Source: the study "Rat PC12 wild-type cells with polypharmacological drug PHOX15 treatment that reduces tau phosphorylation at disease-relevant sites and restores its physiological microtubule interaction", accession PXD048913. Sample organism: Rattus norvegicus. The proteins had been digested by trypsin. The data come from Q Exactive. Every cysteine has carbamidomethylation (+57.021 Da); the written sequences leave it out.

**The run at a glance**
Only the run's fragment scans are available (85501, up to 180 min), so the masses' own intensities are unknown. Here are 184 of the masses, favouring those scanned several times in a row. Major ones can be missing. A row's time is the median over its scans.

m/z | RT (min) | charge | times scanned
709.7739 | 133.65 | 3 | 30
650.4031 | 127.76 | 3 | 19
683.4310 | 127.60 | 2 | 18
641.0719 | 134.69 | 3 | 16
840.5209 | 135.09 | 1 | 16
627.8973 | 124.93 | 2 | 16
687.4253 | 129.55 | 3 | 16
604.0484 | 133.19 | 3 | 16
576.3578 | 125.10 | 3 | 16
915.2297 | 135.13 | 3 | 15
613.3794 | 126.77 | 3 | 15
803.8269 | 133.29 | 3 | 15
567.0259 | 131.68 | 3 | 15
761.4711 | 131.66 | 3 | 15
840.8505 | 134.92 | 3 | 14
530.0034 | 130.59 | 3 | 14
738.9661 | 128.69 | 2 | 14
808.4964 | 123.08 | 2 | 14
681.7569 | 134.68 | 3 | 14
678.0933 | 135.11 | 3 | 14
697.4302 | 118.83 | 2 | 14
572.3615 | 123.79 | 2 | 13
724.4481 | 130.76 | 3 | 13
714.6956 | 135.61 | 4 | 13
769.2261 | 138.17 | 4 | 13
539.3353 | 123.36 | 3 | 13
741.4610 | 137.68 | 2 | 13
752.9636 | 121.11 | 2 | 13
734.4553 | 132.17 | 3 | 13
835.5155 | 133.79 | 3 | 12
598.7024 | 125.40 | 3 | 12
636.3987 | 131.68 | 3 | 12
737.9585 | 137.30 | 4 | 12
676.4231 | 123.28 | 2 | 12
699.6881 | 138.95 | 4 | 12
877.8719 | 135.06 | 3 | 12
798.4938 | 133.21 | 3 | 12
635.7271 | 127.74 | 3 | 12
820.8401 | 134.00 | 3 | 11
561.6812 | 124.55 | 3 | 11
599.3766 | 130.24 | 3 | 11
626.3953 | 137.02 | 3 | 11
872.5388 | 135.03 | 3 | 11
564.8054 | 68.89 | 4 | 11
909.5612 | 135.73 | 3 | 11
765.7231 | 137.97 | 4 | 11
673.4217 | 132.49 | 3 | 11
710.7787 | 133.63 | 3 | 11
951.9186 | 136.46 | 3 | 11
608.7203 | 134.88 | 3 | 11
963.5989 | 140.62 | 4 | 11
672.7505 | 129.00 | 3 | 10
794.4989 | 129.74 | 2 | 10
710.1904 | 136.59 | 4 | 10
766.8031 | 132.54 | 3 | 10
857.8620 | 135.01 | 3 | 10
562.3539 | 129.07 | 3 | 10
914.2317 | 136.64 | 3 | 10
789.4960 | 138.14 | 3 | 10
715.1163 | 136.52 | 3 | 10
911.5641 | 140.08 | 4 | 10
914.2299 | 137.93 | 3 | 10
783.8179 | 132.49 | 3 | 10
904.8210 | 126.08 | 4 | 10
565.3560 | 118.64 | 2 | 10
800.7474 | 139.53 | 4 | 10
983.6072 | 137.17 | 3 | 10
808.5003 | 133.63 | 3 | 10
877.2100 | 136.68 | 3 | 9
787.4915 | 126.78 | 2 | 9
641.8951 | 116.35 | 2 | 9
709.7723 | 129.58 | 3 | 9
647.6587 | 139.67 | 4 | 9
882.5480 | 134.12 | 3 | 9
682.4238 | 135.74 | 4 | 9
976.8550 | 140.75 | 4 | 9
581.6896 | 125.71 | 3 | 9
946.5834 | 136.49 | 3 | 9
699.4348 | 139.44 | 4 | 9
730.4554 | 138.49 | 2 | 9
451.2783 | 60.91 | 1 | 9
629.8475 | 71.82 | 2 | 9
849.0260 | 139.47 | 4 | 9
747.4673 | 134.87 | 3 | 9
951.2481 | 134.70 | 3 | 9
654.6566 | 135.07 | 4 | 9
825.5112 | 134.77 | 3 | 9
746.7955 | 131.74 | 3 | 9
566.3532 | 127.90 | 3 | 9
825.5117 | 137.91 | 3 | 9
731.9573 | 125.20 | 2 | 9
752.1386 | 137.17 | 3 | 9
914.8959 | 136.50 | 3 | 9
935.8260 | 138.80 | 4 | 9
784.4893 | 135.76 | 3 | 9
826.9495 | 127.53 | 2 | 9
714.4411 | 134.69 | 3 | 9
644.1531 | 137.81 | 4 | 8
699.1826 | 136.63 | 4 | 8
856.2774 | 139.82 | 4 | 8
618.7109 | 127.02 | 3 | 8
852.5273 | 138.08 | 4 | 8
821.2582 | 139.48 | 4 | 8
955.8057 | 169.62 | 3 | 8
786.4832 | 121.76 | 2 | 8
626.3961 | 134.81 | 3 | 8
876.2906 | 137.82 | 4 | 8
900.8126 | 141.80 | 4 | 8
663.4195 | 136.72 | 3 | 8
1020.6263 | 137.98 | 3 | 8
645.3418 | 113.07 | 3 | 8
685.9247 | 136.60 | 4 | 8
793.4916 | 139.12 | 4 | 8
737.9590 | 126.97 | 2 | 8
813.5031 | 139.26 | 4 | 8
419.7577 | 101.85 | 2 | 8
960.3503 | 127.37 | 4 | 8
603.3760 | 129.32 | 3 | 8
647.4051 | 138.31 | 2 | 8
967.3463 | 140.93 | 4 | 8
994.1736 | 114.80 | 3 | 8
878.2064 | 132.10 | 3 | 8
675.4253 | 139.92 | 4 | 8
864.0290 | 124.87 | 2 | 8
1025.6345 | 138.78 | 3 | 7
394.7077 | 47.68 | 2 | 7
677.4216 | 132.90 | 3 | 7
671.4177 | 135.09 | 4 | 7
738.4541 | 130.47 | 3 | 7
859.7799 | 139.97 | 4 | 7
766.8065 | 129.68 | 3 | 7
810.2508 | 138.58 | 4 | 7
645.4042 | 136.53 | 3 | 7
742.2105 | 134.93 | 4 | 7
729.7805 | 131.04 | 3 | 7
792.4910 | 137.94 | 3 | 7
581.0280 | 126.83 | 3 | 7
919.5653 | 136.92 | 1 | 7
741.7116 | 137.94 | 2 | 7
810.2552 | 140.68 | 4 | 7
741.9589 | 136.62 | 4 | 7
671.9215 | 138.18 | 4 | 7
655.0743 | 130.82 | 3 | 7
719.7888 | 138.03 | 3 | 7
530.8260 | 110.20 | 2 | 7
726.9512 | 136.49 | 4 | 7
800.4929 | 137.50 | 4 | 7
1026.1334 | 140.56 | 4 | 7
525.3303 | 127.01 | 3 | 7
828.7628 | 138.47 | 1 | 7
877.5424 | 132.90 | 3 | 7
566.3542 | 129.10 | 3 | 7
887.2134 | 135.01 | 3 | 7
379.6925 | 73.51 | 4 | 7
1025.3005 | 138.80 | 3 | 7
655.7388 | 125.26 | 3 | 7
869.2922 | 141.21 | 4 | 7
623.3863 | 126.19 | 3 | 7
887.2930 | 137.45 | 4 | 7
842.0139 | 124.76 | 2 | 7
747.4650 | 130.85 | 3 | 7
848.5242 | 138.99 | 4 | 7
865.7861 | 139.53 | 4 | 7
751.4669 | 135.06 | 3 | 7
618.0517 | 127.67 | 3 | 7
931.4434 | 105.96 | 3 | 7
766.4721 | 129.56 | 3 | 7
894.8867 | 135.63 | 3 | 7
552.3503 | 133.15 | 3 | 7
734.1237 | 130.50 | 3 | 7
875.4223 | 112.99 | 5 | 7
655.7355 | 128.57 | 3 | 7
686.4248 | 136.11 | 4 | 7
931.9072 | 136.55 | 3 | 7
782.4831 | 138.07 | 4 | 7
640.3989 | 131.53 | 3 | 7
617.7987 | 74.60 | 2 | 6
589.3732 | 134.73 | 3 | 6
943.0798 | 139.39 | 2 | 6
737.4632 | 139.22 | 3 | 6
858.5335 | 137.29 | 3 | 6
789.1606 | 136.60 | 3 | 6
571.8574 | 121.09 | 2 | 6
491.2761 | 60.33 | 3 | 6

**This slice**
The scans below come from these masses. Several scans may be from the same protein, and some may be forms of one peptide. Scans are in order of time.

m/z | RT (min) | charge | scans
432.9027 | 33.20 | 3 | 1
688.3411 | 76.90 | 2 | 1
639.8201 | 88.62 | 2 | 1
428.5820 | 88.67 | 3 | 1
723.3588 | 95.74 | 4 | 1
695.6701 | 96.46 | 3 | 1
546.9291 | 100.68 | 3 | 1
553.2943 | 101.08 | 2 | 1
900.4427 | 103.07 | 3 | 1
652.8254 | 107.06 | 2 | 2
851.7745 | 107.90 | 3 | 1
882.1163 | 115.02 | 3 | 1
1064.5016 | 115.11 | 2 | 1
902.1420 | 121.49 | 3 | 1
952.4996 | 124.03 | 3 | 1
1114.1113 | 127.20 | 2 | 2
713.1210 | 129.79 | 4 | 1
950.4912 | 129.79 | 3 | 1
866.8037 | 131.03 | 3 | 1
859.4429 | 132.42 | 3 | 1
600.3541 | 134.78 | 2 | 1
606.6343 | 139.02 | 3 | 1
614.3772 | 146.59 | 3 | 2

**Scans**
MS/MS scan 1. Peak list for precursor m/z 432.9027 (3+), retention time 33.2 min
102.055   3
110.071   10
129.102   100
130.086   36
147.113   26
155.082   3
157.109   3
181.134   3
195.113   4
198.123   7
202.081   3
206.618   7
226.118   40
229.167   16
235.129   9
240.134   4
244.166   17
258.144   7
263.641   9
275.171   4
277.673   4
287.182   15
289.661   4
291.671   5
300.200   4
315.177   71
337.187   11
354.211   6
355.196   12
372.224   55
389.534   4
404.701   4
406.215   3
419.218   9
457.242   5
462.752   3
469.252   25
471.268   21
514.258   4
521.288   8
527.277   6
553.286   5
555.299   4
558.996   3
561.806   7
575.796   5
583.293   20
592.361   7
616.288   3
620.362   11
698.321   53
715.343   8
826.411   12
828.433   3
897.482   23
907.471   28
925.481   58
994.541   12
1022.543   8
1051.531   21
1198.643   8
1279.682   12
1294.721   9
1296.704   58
Candidate: RSAPGGGN(deam)KVPQK
Estimated confidence: 90%
Close rivals: none
Protein: Nucleophosmin (Npm1, P13084)
Peak annotations:
y1+	147.113
y2+	275.171
y3+	372.224
y5++	300.200
b3+	315.177
b4++	206.618
b5+	469.252
b5++	235.129
b6++	263.641
b7+	583.293
b8+	698.321
b9+	826.411
b10+	925.481
b11+	1022.543
b12++	575.796
y1-H2O+	129.102
y1-NH3+	130.086
y2-NH3+	258.144
y3-H2O+	354.211
y3-NH3+	355.196
y8-NH3++	406.215
y12-H2O++	561.806
b9-H2O++	404.701
b10-H2O+	907.471
a3+	287.182
a7+	555.299
a11+	994.541
precursor+	1296.704
internal PG	155.082
internal PQ-CO	198.123
internal PQ	226.118

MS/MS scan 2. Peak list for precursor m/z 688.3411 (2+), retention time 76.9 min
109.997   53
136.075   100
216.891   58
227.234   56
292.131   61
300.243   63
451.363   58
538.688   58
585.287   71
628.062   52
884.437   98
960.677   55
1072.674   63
Candidate: YQTVIADICHR
Estimated confidence: 90%
Close rivals: none
Protein: Squalene synthase (Fdft1, Q02769)
Peak annotations:
y4+	585.287
y7+	884.437
b2+	292.131
Y immonium	136.075

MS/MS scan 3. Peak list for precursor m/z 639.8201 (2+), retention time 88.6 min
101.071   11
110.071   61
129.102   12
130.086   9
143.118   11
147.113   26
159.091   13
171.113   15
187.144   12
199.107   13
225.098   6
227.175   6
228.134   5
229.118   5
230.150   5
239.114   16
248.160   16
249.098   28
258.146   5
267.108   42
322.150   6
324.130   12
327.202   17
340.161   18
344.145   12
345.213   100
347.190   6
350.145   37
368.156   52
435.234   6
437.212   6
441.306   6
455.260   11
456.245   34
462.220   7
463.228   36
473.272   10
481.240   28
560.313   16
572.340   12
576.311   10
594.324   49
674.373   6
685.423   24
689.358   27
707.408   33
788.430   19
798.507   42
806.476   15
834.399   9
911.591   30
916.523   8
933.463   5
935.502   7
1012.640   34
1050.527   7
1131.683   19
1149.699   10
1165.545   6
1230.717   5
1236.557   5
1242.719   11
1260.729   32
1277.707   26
Candidate: LDDFVETGNIR
Estimated confidence: 90%
Close rivals: none
Protein: Lysosome membrane protein 2 (Scarb2, P27615)
Peak annotations:
y5+	560.313
y6+	689.358
y7+	788.430
y8+	935.502
y9+	1050.527
y10+	1165.545
b2+	229.118
b3+	344.145
Probable co-eluting peptide: VAWVSHDSTVCLVDAEK (3+), giving y1+ 147.113, b2+ 171.113, y3+ 347.190, y4+ 462.220, y6+ 674.373, y7+ 834.399

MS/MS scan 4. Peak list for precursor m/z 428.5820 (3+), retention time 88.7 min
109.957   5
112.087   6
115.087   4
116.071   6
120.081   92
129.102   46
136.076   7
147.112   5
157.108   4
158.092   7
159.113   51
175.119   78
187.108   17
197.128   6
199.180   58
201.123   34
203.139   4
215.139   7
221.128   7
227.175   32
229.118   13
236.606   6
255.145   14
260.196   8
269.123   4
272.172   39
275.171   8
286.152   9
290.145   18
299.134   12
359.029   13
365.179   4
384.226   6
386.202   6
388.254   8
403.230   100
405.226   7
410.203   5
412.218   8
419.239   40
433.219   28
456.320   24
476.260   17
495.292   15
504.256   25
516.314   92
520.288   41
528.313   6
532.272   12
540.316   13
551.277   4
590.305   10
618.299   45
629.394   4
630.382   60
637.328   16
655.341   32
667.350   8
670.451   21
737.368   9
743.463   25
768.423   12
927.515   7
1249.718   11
Candidate: DIKPSNILLDR
Estimated confidence: 99%
Close rivals: none
Protein: mitogen-activated protein kinase kinase (Map2k4, A0ABK0L269)
Peak annotations:
y1+	175.119
y2+	290.145
y3+	403.230
y4+	516.314
y5+	629.394
y8+	927.515
y9++	528.313
b2+	229.118
b6+	655.341
b7+	768.423
y1-H2O+	157.108
y1-NH3+	158.092
y3-NH3+	386.202
b6-H2O+	637.328
a2+	201.123
internal PSN	299.134
internal PSNI	412.218
R-NH3 immonium	112.087
Probable co-eluting peptide: REFANFTFPR (3+), giving y2+ 272.172, b2+ 286.152, y3+ 419.239, b3+ 433.219, b4+ 504.256, y4+ 520.288, b5+ 618.299

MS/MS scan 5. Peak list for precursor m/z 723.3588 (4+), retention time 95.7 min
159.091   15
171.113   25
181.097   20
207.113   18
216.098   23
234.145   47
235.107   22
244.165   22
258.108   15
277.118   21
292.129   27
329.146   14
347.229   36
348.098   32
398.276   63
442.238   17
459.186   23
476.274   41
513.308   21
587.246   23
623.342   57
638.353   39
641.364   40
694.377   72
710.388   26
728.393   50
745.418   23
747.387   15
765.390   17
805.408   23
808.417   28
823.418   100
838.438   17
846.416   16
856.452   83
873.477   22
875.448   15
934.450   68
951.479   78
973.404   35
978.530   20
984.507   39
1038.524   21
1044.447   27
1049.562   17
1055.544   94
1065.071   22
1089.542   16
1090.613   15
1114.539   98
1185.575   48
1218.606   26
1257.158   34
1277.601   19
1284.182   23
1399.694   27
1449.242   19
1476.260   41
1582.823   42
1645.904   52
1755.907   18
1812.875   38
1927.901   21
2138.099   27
Candidate: NIHLWTPTDGGSWNVDQRPFVGHTR
Estimated confidence: 60%
Close rivals: none
Protein: Glutamate-rich WD repeat-containing protein 1 (Grwd1, Q5XI13), if the peptide is right
Peak annotations:
y3++	207.113
y16+	1812.875
y17+	1927.901
b6+	765.390
y8-H2O++	476.274
b6-H2O+	747.387
W immonium	159.091

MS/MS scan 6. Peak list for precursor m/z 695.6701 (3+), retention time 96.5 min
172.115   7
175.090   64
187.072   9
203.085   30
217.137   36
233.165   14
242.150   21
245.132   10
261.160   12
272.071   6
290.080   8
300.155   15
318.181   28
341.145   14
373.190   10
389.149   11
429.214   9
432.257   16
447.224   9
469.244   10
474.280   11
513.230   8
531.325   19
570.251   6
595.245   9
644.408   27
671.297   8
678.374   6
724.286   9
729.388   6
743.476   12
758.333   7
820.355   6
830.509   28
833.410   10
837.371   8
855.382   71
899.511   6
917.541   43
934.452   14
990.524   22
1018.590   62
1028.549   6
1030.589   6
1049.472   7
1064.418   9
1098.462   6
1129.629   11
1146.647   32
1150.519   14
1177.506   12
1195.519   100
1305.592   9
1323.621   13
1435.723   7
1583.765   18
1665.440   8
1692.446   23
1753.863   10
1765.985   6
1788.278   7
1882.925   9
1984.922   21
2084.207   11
Candidate: AMEGIFIKPGADPSTGHDEL
Estimated confidence: 99%
Close rivals: none
Protein: Stromal cell-derived factor 2-like 1 (Sdf2l1, D4A9Y0)
Peak annotations:
y4+	513.230
y5+	570.251
y6+	671.297
y7+	758.333
y8+	855.382
y11+	1098.462
y12+	1195.519
y13+	1323.621
y15+	1583.765
y17+	1753.863
y18+	1882.925
b2+	203.085
b4+	389.149
y8-H2O+	837.371
y12-H2O+	1177.506
y13-H2O+	1305.592
a2+	175.090
internal EGI	300.155
internal GIF	318.181
internal PGAD	341.145
internal EGIF	447.224
internal PSTGHD	595.245
Probable co-eluting peptide: MLQTSSVLVSGLR (2+), giving b2+ 245.132, b3+ 373.190, y4+ 432.257, y5+ 531.325, y6+ 644.408, y7+ 743.476, y8+ 830.509, y9+ 917.541, y10+ 1018.590, y11+ 1146.647

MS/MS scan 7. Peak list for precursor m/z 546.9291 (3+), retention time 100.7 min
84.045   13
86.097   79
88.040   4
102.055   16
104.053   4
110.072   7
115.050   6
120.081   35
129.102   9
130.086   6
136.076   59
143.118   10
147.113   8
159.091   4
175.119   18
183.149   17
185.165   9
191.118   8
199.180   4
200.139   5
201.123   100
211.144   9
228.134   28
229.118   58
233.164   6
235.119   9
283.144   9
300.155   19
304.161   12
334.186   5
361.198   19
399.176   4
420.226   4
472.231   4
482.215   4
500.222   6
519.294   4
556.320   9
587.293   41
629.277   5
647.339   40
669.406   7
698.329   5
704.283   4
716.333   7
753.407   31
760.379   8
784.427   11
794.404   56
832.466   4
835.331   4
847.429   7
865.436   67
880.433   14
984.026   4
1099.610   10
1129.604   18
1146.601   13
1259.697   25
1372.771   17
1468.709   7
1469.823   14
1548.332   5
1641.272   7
Candidate: NFHTFLYEPEWR
Estimated confidence: 99%
Close rivals: none
Protein: Squalene synthase (Fdft1, Q02769)
Peak annotations:
y1+	175.119
y2+	361.198
y4+	587.293
y5+	716.333
b3+	399.176
b4+	500.222
b6+	760.379
y3-H2O+	472.231
y5-H2O+	698.329
b4-H2O+	482.215
b5-H2O+	629.277
E-H2O immonium	84.045
L/I immonium	86.097
E immonium	102.055
H immonium	110.072
F immonium	120.081
Y immonium	136.076
W immonium	159.091

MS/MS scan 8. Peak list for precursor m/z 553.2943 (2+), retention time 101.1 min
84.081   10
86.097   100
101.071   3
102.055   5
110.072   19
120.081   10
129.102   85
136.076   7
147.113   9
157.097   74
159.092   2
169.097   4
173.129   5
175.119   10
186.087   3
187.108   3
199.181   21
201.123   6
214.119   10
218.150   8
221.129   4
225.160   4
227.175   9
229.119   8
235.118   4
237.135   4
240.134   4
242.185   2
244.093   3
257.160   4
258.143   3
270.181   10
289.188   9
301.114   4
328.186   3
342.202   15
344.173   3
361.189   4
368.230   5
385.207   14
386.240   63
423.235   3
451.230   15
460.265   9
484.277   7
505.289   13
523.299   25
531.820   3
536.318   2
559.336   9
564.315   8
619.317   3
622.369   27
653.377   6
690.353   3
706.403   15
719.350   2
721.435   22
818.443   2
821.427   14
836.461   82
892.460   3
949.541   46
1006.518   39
Candidate: VGGADFVVWR
Estimated confidence: 99%
Close rivals: none
Protein: Inner nuclear membrane protein Man1 (Lemd3, A0A8I6GK62)
Peak annotations:
y1+	175.119
y3+	460.265
y4+	559.336
y5+	706.403
y6+	821.427
y7+	892.460
y9+	1006.518
b2+	157.097
b3+	214.119
y2-NH3+	344.173
a2+	129.102
internal GGA	186.087
internal GAD	244.093
internal GGAD	301.114
F immonium	120.081
W immonium	159.092

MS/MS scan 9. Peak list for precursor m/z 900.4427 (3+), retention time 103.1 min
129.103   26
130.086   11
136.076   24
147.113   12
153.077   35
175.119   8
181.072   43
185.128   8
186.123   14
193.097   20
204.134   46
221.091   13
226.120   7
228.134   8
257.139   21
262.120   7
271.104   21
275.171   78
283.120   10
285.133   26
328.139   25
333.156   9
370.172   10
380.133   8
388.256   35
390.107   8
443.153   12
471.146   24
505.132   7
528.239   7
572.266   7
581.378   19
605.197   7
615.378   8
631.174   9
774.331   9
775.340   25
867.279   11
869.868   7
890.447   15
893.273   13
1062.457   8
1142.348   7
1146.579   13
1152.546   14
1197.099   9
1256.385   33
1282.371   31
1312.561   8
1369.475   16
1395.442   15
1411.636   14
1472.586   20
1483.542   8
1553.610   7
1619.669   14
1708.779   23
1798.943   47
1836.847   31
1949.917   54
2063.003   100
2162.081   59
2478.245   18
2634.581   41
Candidate: unidentified

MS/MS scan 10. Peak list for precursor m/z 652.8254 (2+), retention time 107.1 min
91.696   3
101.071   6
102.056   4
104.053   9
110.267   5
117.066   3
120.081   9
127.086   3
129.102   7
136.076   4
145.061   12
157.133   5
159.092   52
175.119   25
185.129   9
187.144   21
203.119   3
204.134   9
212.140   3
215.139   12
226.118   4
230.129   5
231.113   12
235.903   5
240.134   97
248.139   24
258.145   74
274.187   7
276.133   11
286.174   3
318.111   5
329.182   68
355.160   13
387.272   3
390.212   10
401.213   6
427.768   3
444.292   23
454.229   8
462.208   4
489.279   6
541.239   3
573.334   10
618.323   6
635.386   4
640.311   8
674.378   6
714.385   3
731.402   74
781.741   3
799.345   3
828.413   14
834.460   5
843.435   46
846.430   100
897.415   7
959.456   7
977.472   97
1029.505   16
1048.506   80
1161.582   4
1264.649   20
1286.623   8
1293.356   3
Candidate: QFWPQEVWGK
Estimated confidence: 99%
Close rivals: none
Protein: Squalene synthase (Fdft1, Q02769)
Peak annotations:
y2+	204.134
y3+	390.212
y4+	489.279
y5+	618.323
y7+	843.435
y8+	1029.505
b2+	276.133
b3+	462.208
y1-H2O+	129.102
b6-NH3+	799.345
b7-H2O+	897.415
a1+	101.071
a2+	248.139
E immonium	102.056
F immonium	120.081
W immonium	159.092

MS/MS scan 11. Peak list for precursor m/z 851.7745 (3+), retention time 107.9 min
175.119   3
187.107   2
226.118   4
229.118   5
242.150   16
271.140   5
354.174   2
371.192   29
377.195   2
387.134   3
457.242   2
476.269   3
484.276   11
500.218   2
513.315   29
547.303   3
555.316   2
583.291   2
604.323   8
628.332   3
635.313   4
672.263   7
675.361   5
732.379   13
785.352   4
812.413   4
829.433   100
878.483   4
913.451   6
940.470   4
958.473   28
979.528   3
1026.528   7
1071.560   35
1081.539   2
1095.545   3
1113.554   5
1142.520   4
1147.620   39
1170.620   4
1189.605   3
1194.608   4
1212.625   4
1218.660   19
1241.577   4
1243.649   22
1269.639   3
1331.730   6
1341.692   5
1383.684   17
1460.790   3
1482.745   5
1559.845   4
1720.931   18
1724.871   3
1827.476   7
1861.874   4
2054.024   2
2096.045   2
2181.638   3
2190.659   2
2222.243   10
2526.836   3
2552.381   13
Candidate: LKPECLGDISVGNVLEPGAGAVMAR
Estimated confidence: 99%
Close rivals: none
Protein: 3-ketoacyl-CoA thiolase A, peroxisomal (Acaa1a, P21775)
Peak annotations:
y1+	175.119
y3+	377.195
y4+	476.269
y5+	547.303
y6+	604.323
y7+	675.361
y8+	732.379
y9+	829.433
y10+	958.473
y11+	1071.560
y12+	1170.620
y14+	1341.692
b8+	913.451
b9+	1026.528
b10+	1113.554
b11+	1212.625
b12+	1269.639
b13+	1383.684
b14+	1482.745
b16+	1724.871
y9-NH3+	812.413
y10-H2O+	940.470
b10-H2O+	1095.545
b11-H2O+	1194.608
internal SV	187.107
internal PGA	226.118
internal DI	229.118
internal VGN	271.140
internal PGAGA	354.174
internal PEC	387.134
internal PECL	500.218
internal PECLGD	672.263

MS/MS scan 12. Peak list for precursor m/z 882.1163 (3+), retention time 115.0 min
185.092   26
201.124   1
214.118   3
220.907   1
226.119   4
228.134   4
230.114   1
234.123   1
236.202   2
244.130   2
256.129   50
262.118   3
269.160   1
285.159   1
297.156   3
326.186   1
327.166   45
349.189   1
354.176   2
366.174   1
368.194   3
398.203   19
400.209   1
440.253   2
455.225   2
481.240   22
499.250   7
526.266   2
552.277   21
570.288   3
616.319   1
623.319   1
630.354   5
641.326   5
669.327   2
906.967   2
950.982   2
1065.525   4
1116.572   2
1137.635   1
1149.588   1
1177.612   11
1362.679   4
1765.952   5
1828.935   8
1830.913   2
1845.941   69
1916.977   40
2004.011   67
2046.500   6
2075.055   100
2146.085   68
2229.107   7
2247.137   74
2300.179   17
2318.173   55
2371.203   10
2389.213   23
Candidate: (ac)-AAAAATAASAPQQLSDEELFSQLRR
Estimated confidence: 90%
Close rivals: none
Protein: Inner nuclear membrane protein Man1 (Lemd3, A0A8I6GK62)
Peak annotations:
y15+	1845.941
y16+	1916.977
y17+	2004.011
y18+	2075.055
y19+	2146.085
y20+	2247.137
y21+	2318.173
y22+	2389.213
b2+	185.092
b3+	256.129
b4+	327.166
b5+	398.203
b6+	499.250
b7+	570.288
b8+	641.326
y20-H2O+	2229.107
y21-H2O+	2300.179
y22-H2O+	2371.203
b6-H2O+	481.240
b7-H2O+	552.277
b8-H2O+	623.319
a3+	228.134
internal LS	201.124
internal AAA	214.118
internal PQ	226.119
internal AAS	230.114
internal AAT	244.130
internal APQ	297.156
internal PQQ	354.176

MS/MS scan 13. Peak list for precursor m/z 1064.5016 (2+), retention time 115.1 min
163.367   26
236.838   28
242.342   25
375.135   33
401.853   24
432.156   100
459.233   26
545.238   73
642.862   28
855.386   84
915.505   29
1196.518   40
Candidate: (carb)-AMEGIFIKPGADPSTGHDEL
Estimated confidence: 40%
Close rivals: none
Protein: Stromal cell-derived factor 2-like 1 (Sdf2l1, D4A9Y0), if the peptide is right
Peak annotations:
y8+	855.386
b3+	375.135
b4+	432.156
b5+	545.238

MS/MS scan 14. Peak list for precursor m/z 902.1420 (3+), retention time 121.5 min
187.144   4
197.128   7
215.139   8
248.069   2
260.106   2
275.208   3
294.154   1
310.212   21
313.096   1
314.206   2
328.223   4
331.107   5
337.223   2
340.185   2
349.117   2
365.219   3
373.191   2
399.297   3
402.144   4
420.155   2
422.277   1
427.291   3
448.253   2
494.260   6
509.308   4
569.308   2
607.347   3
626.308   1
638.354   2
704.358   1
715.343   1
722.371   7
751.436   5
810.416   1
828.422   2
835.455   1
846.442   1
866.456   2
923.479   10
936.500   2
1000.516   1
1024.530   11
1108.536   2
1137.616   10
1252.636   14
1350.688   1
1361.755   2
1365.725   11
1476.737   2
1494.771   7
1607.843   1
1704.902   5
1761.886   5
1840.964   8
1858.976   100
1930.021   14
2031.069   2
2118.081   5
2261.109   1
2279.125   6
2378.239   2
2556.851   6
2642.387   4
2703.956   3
Candidate: LTLVCSTAPGPLELDLTGDLESFKK
Estimated confidence: 99%
Close rivals: none
Protein: Rho GDP-dissociation inhibitor 1 (Arhgdia, Q5XI73)
Peak annotations:
y2+	275.208
y3+	422.277
y4+	509.308
y5+	638.354
y6+	751.436
y7+	866.456
y8+	923.479
y9+	1024.530
y10+	1137.616
y10++	569.308
y11+	1252.636
y12+	1365.725
y13+	1494.771
y14+	1607.843
y15+	1704.902
y17+	1858.976
y18+	1930.021
y19+	2031.069
y20+	2118.081
b2+	215.139
b3+	328.223
b4+	427.291
b8+	846.442
b10+	1000.516
y17-H2O+	1840.964
y21-NH3+	2261.109
b2-H2O+	197.128
b3-H2O+	310.212
b8-H2O+	828.422
a2+	187.144
a4+	399.297
internal CS	248.069
internal VC	260.106
internal TLV	314.206
internal CST-H2O	331.107
internal PLE	340.185
internal CST	349.117
internal PGPL	365.219
internal LVC	373.191
internal CSTA	420.155
internal PGPLE	494.260
internal PGPLEL	607.347

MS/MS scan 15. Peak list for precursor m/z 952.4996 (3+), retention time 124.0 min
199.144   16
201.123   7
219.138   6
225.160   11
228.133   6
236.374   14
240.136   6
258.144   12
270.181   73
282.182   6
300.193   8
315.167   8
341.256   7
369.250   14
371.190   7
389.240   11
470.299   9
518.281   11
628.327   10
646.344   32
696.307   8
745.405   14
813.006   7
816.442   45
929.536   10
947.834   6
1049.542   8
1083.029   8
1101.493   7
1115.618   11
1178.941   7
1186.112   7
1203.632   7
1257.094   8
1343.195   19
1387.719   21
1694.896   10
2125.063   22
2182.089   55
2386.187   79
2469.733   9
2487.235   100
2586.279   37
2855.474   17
Candidate: AVVVTGFGPFGEHAVNASWIAVQELEK
Estimated confidence: 99%
Close rivals: none
Protein: Pyroglutamyl-peptidase 1 (Pgpep1, Q76IC5)
Peak annotations:
y3+	389.240
y4+	518.281
y5+	646.344
y6+	745.405
y7+	816.442
y8+	929.536
y9+	1115.618
y12+	1387.719
y15+	1694.896
y19+	2125.063
y20+	2182.089
y22+	2386.187
y23+	2487.235
y24+	2586.279
y25++	1343.195
b3+	270.181
b4+	369.250
b5+	470.299
y2-H2O+	258.144
y5-H2O+	628.327
y20-NH3++	1083.029
a4+	341.256
precursor+	2855.474
internal VV	199.144
internal VT	201.123
internal VQ	228.133
internal VVT-H2O	282.182
internal VVT	300.193
internal QEL	371.190

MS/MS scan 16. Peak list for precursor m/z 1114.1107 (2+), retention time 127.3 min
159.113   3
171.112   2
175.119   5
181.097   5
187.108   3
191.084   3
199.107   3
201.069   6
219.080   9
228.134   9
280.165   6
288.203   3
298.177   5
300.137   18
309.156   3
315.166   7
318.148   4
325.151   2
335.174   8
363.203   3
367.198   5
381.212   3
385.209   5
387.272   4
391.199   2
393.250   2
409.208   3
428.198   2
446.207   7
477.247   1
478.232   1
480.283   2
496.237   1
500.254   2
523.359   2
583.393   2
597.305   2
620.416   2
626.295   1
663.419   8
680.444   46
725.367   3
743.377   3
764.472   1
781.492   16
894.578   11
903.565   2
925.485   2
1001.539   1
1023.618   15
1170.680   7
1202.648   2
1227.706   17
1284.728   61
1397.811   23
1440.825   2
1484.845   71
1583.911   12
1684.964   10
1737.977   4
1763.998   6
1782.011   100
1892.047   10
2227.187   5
Candidate: MSVQPTVSLGGFEITPPVVLR
Estimated confidence: 99%
Close rivals: none
Protein: Nucleophosmin (Npm1, P13084)
Peak annotations:
y1+	175.119
y2+	288.203
y3+	387.272
y5+	583.393
y6+	680.444
y7+	781.492
y8+	894.578
y9+	1023.618
y10+	1170.680
y11+	1227.706
y12+	1284.728
y13+	1397.811
y14+	1484.845
y15+	1583.911
y16+	1684.964
y17+	1782.011
b2+	219.080
b3+	318.148
b4+	446.207
b7+	743.377
y6-NH3+	663.419
y7-NH3+	764.472
y17-H2O+	1763.998
y18-H2O+	1892.047
b2-H2O+	201.069
b3-H2O+	300.137
b4-H2O+	428.198
b6-H2O+	626.295
b7-H2O+	725.367
b9-H2O+	925.485
a2+	191.084
internal SV-CO	159.113
internal LG	171.112
internal PT-H2O	181.097
internal SV	187.108
internal PT	199.107
internal VQ	228.134
internal PTV-H2O	280.165
internal PTV	298.177
internal SVQ	315.166
internal PTVS	385.209
internal PPVV	393.250

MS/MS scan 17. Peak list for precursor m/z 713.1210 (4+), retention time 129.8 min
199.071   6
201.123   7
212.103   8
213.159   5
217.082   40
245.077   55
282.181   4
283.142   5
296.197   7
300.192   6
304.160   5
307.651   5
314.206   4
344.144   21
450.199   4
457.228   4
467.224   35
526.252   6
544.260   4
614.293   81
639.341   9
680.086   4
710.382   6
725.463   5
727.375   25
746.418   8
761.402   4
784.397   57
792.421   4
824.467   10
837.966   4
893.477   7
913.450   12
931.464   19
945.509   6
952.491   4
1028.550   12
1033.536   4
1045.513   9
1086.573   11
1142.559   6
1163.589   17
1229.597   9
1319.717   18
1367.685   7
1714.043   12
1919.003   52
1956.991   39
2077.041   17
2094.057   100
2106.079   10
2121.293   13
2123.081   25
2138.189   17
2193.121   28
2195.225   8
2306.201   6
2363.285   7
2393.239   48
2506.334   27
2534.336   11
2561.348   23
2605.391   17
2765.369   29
Candidate: DEVLSLVHIFRPDVSPNFGLFYER
Estimated confidence: 99%
Close rivals: none
Protein: Lysosome membrane protein 2 (Scarb2, P27615)
Peak annotations:
y2+	304.160
y3+	467.224
y4+	614.293
y4++	307.651
y5+	727.375
y6+	784.397
y7+	931.464
y8+	1045.513
y9+	1142.559
y10+	1229.597
y16+	1956.991
y17+	2094.057
y18+	2193.121
y19+	2306.201
y20+	2393.239
y21+	2506.334
y22+	2605.391
b2+	245.077
b3+	344.144
b4+	457.228
b5+	544.260
b8+	893.477
b13++	761.402
b17+	1919.003
b18++	1033.536
b19+	2123.081
y3-NH3+	450.199
y7-H2O+	913.450
y17-NH3+	2077.041
b5-H2O+	526.252
b6-H2O+	639.341
b19-NH3+	2106.079
a2+	217.082
internal LS	201.123
internal PN	212.103
internal VL	213.159
internal VLS-H2O	282.181
internal LSL-H2O	296.197
internal VLS	300.192
internal LSL	314.206

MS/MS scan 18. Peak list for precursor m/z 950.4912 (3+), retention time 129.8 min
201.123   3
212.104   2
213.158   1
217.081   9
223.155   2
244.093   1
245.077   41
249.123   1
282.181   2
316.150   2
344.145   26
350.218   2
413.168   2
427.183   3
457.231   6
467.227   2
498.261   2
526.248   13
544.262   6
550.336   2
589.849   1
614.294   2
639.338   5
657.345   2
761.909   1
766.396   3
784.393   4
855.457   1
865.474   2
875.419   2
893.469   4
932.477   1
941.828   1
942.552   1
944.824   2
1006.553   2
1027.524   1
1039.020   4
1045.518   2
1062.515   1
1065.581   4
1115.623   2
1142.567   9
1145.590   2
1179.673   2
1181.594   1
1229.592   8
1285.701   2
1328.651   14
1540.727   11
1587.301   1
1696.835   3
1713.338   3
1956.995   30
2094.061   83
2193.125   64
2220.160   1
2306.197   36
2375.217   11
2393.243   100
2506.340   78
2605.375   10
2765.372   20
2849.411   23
The same neutral mass as scan 17, in a different charge state and at about the same time. Shared peaks include that scan's y10+, y16+, y17+, y18+, y19+, y20+, y21+ and y22+.
Candidate: DEVLSLVHIFRPDVSPNFGLFYER
Estimated confidence: 99%
Close rivals: none
Protein: Lysosome membrane protein 2 (Scarb2, P27615)
Peak annotations:
y3+	467.227
y4+	614.294
y6+	784.393
y8+	1045.518
y9+	1142.567
y10+	1229.592
y11+	1328.651
y13+	1540.727
y14+	1696.835
y16+	1956.995
y17+	2094.061
y18+	2193.125
y19+	2306.197
y20+	2393.243
y21+	2506.340
y22+	2605.375
b2+	245.077
b3+	344.145
b4+	457.231
b5+	544.262
b6+	657.345
b8+	893.469
b9+	1006.553
y6-H2O+	766.396
y17-NH3++	1039.020
y20-H2O+	2375.217
b5-H2O+	526.248
b6-H2O+	639.338
a2+	217.081
a3+	316.150
a8+	865.474
precursor-NH3+++	944.824
internal LS	201.123
internal PN	212.104
internal VL	213.158
internal LVH	350.218

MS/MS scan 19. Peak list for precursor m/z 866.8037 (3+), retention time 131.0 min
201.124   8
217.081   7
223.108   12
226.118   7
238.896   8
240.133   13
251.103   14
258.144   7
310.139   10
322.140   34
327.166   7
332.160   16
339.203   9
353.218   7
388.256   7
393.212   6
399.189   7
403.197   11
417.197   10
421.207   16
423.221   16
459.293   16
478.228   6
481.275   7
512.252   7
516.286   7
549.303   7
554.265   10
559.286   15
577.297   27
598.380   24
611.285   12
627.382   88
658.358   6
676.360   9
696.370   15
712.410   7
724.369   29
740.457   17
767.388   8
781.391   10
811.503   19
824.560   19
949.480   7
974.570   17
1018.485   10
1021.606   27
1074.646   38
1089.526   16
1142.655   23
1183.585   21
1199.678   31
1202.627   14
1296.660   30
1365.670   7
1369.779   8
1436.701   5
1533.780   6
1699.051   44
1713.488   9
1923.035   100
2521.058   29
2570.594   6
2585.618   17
Candidate: SYAVVGVPPDIMGIGPAYAIPAALQK
Estimated confidence: 98%
Close rivals: none
Protein: 3-ketoacyl-CoA thiolase A, peroxisomal (Acaa1a, P21775) (or a close relative)
Peak annotations:
y3+	388.256
y4+	459.293
y6+	627.382
y7+	740.457
y8+	811.503
y9+	974.570
y11+	1142.655
y12+	1199.678
y14+	1369.779
y19+	1923.035
b2+	251.103
b3+	322.140
b4+	421.207
b6+	577.297
b7+	676.360
y2-NH3+	258.144
b4-H2O+	403.197
b6-H2O+	559.286
b7-H2O+	658.358
a2+	223.108
a4+	393.212
a6+	549.303
internal GPA	226.118
internal PAA	240.133
internal PPD	310.139
internal PAY	332.160
internal IGPA	339.203
internal VGVP	353.218
internal PPDI	423.221
internal PAALQ	481.275
internal PPDIM	554.265
internal PPDIMG	611.285
Probable co-eluting peptide: SIPAYLAETLYYAMK (2+), giving b2+ 201.124, y4+ 512.252, y8+ 1018.485, y9+ 1089.526, y11+ 1365.670

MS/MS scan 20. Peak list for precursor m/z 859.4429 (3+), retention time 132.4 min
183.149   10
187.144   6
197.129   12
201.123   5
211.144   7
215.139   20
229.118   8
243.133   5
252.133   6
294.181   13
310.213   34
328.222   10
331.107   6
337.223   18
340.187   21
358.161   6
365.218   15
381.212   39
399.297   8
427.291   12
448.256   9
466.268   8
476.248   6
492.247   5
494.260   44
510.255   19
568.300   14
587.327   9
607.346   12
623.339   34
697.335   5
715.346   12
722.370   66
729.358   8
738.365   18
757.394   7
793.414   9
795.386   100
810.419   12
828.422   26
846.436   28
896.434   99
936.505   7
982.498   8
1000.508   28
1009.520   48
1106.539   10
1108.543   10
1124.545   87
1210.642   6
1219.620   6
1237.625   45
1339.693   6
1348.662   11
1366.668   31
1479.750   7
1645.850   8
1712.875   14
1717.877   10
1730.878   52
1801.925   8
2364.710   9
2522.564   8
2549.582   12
Relative to scan 14, this peptide measures about 128.10 Da lighter. Recurring here: that scan's b2+, b3+, b4+, b8+ and b10+. Moved by the same mass: that scan's y3+ to 294.181 (y2+ here), y4+ to 381.212 (y3+ here), y5+ to 510.255 (y4+ here), y6+ to 623.339 (y5+ here), y7+ to 738.365 (y6+ here).
Candidate: LTLVCSTAPGPLELDLTGDLESFK
Estimated confidence: 99%
Close rivals: none
Protein: Rho GDP-dissociation inhibitor 1 (Arhgdia, Q5XI73)
Peak annotations:
y2+	294.181
y3+	381.212
y4+	510.255
y5+	623.339
y6+	738.365
y7+	795.386
y8+	896.434
y9+	1009.520
y10+	1124.545
y11+	1237.625
y12+	1366.668
y13+	1479.750
y16+	1730.878
y17+	1801.925
b2+	215.139
b3+	328.222
b4+	427.291
b5+	587.327
b8+	846.436
b10+	1000.508
b12+	1210.642
b13+	1339.693
y4-H2O+	492.247
y10-H2O+	1106.539
y11-H2O+	1219.620
y12-H2O+	1348.662
y16-H2O+	1712.875
b2-H2O+	197.129
b3-H2O+	310.213
b7-H2O+	757.394
b8-H2O+	828.422
b10-H2O+	982.498
a2+	187.144
a4+	399.297
internal PL-CO	183.149
internal LD-CO	201.123
internal PL	211.144
internal LD	229.118
internal LE	243.133
internal PGP	252.133
internal PLE	340.187
internal ELD	358.161
internal PGPL	365.218
internal PGPLE	494.260
internal PLELD	568.300
internal PGPLEL	607.346

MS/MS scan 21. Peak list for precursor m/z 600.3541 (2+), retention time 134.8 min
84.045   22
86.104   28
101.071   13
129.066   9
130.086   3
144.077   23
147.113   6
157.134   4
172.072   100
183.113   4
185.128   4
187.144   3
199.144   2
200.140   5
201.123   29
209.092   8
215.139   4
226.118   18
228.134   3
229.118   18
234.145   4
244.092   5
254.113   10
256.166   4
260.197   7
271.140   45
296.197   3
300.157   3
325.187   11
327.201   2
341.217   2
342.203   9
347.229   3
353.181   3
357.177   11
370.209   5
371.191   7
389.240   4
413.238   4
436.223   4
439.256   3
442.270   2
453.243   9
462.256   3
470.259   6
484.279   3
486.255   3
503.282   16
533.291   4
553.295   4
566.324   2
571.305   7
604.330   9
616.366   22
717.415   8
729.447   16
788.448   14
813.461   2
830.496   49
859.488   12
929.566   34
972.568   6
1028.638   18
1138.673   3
Candidate: (carb)-QVVTLLNELK
Estimated confidence: 90%
Close rivals: none
Protein: 3-ketoacyl-CoA thiolase A, peroxisomal (Acaa1a, P21775) (or a close relative)
Peak annotations:
y1+	147.113
y2+	260.197
y3+	389.240
y4+	503.282
y5+	616.366
y6+	729.447
y7+	830.496
y8+	929.566
y9+	1028.638
b1+	172.072
b2+	271.140
b3+	370.209
y1-NH3+	130.086
y4-NH3+	486.255
b2-NH3+	254.113
b3-NH3+	353.181
b4-H2O+	453.243
b5-H2O+	566.324
a1+	144.077
internal VT-H2O	183.113
internal TL-CO	187.144
internal VV	199.144
internal LN-CO	200.140
internal VT	201.123
internal TL	215.139
internal LN	228.134
internal NE	244.092
internal LLN	341.217
internal LNE	357.177
internal LLNE	470.259
E-H2O immonium	84.045
Q immonium	101.071

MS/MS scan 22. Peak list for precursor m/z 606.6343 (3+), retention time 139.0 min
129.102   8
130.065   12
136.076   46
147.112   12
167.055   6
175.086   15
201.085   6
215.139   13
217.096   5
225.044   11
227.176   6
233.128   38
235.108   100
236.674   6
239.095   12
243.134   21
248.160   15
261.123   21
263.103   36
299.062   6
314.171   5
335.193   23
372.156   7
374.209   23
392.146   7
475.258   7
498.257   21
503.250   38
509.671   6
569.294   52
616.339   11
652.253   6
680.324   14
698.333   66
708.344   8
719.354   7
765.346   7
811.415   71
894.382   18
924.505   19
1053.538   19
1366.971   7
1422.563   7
Candidate: DFEPYLEILEAYSTK
Estimated confidence: 99%
Close rivals: none
Protein: Sphingosine-1-phosphate lyase 1 (Sgpl1, Q8CHN6)
Peak annotations:
y1+	147.112
y2+	248.160
y3+	335.193
y4+	498.257
y5+	569.294
y6+	698.333
y7+	811.415
y8+	924.505
y9+	1053.538
b2+	263.103
b3+	392.146
b5+	652.253
b6+	765.346
b7+	894.382
y1-H2O+	129.102
y6-H2O+	680.324
a2+	235.108
internal EA	201.085
internal LE-CO	215.139
internal IL	227.176
internal PY-CO	233.128
internal LE	243.134
internal PY	261.123
internal LEA	314.171
internal PYL	374.209
internal EPYL	503.250
Y immonium	136.076

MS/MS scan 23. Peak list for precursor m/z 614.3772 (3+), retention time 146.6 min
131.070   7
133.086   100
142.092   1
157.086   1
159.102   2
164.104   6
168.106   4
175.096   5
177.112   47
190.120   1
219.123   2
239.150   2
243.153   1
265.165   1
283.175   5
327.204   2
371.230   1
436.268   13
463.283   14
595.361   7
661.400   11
Candidate: not identified

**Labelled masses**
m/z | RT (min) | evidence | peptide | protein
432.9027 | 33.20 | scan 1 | RSAPGGGN(deam)KVPQK | Npm1
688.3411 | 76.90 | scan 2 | YQTVIADICHR | Fdft1
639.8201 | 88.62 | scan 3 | LDDFVETGNIR | Scarb2
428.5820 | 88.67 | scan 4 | DIKPSNILLDR | Map2k4
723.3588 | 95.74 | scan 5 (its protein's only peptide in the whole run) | NIHLWTPTDGGSWNVDQRPFVGHTR (uncertain) | Grwd1, if the peptide is right (rests on one peptide)
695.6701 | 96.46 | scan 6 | AMEGIFIKPGADPSTGHDEL | Sdf2l1
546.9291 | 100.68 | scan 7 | NFHTFLYEPEWR | Fdft1
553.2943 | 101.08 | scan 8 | VGGADFVVWR | Lemd3
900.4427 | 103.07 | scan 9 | not assigned | -
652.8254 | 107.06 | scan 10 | QFWPQEVWGK | Fdft1
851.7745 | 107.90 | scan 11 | LKPECLGDISVGNVLEPGAGAVMAR | Acaa1a
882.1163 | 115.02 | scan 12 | (ac)-AAAAATAASAPQQLSDEELFSQLRR | Lemd3
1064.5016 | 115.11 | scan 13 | (carb)-AMEGIFIKPGADPSTGHDEL (only a guess) | Sdf2l1, if the peptide is right
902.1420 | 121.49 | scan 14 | LTLVCSTAPGPLELDLTGDLESFKK | Arhgdia
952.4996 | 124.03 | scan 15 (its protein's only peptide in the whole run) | AVVVTGFGPFGEHAVNASWIAVQELEK | Pgpep1 (rests on one peptide)
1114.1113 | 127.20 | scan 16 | MSVQPTVSLGGFEITPPVVLR | Npm1
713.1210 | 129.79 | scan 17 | DEVLSLVHIFRPDVSPNFGLFYER | Scarb2
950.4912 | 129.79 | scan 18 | DEVLSLVHIFRPDVSPNFGLFYER | Scarb2
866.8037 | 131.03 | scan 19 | SYAVVGVPPDIMGIGPAYAIPAALQK | Acaa1a (or a close relative)
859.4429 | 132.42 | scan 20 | LTLVCSTAPGPLELDLTGDLESFK | Arhgdia
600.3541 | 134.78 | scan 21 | (carb)-QVVTLLNELK | Acaa1a (or a close relative)
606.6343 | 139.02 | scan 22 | DFEPYLEILEAYSTK | Sgpl1
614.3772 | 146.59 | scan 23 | not assigned | -

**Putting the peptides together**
- Scans 1 and 16: 2 peptides of Nucleophosmin (Npm1, P13084). These scans cover residues 81-101 and 142-154 of its 292 residues.
- Scans 2, 7 and 10: 3 peptides of Squalene synthase (Fdft1, Q02769). These scans cover residues 99-110, 139-149 and 229-238 of its 416 residues.
- Scans 3, 17 and 18: 2 peptides of Lysosome membrane protein 2 (Scarb2, P27615). These scans cover residues 182-205 and 392-402 of its 478 residues.
- Scans 8 and 12: 2 peptides of Inner nuclear membrane protein Man1 (Lemd3, A0A8I6GK62). These scans cover residues 2-26 and 740-749 of its 914 residues.
- Scans 11, 19 and 21: 3 peptides of 3-ketoacyl-CoA thiolase A, peroxisomal (Acaa1a, P21775). These scans cover residues 88-112, 316-341 and 396-405 of its 434 residues. 2 of the peptides could also come from a close relative.
- Scans 14 and 20: 2 peptides of Rho GDP-dissociation inhibitor 1 (Arhgdia, Q5XI73). These scans cover residues 75-99 of its 204 residues.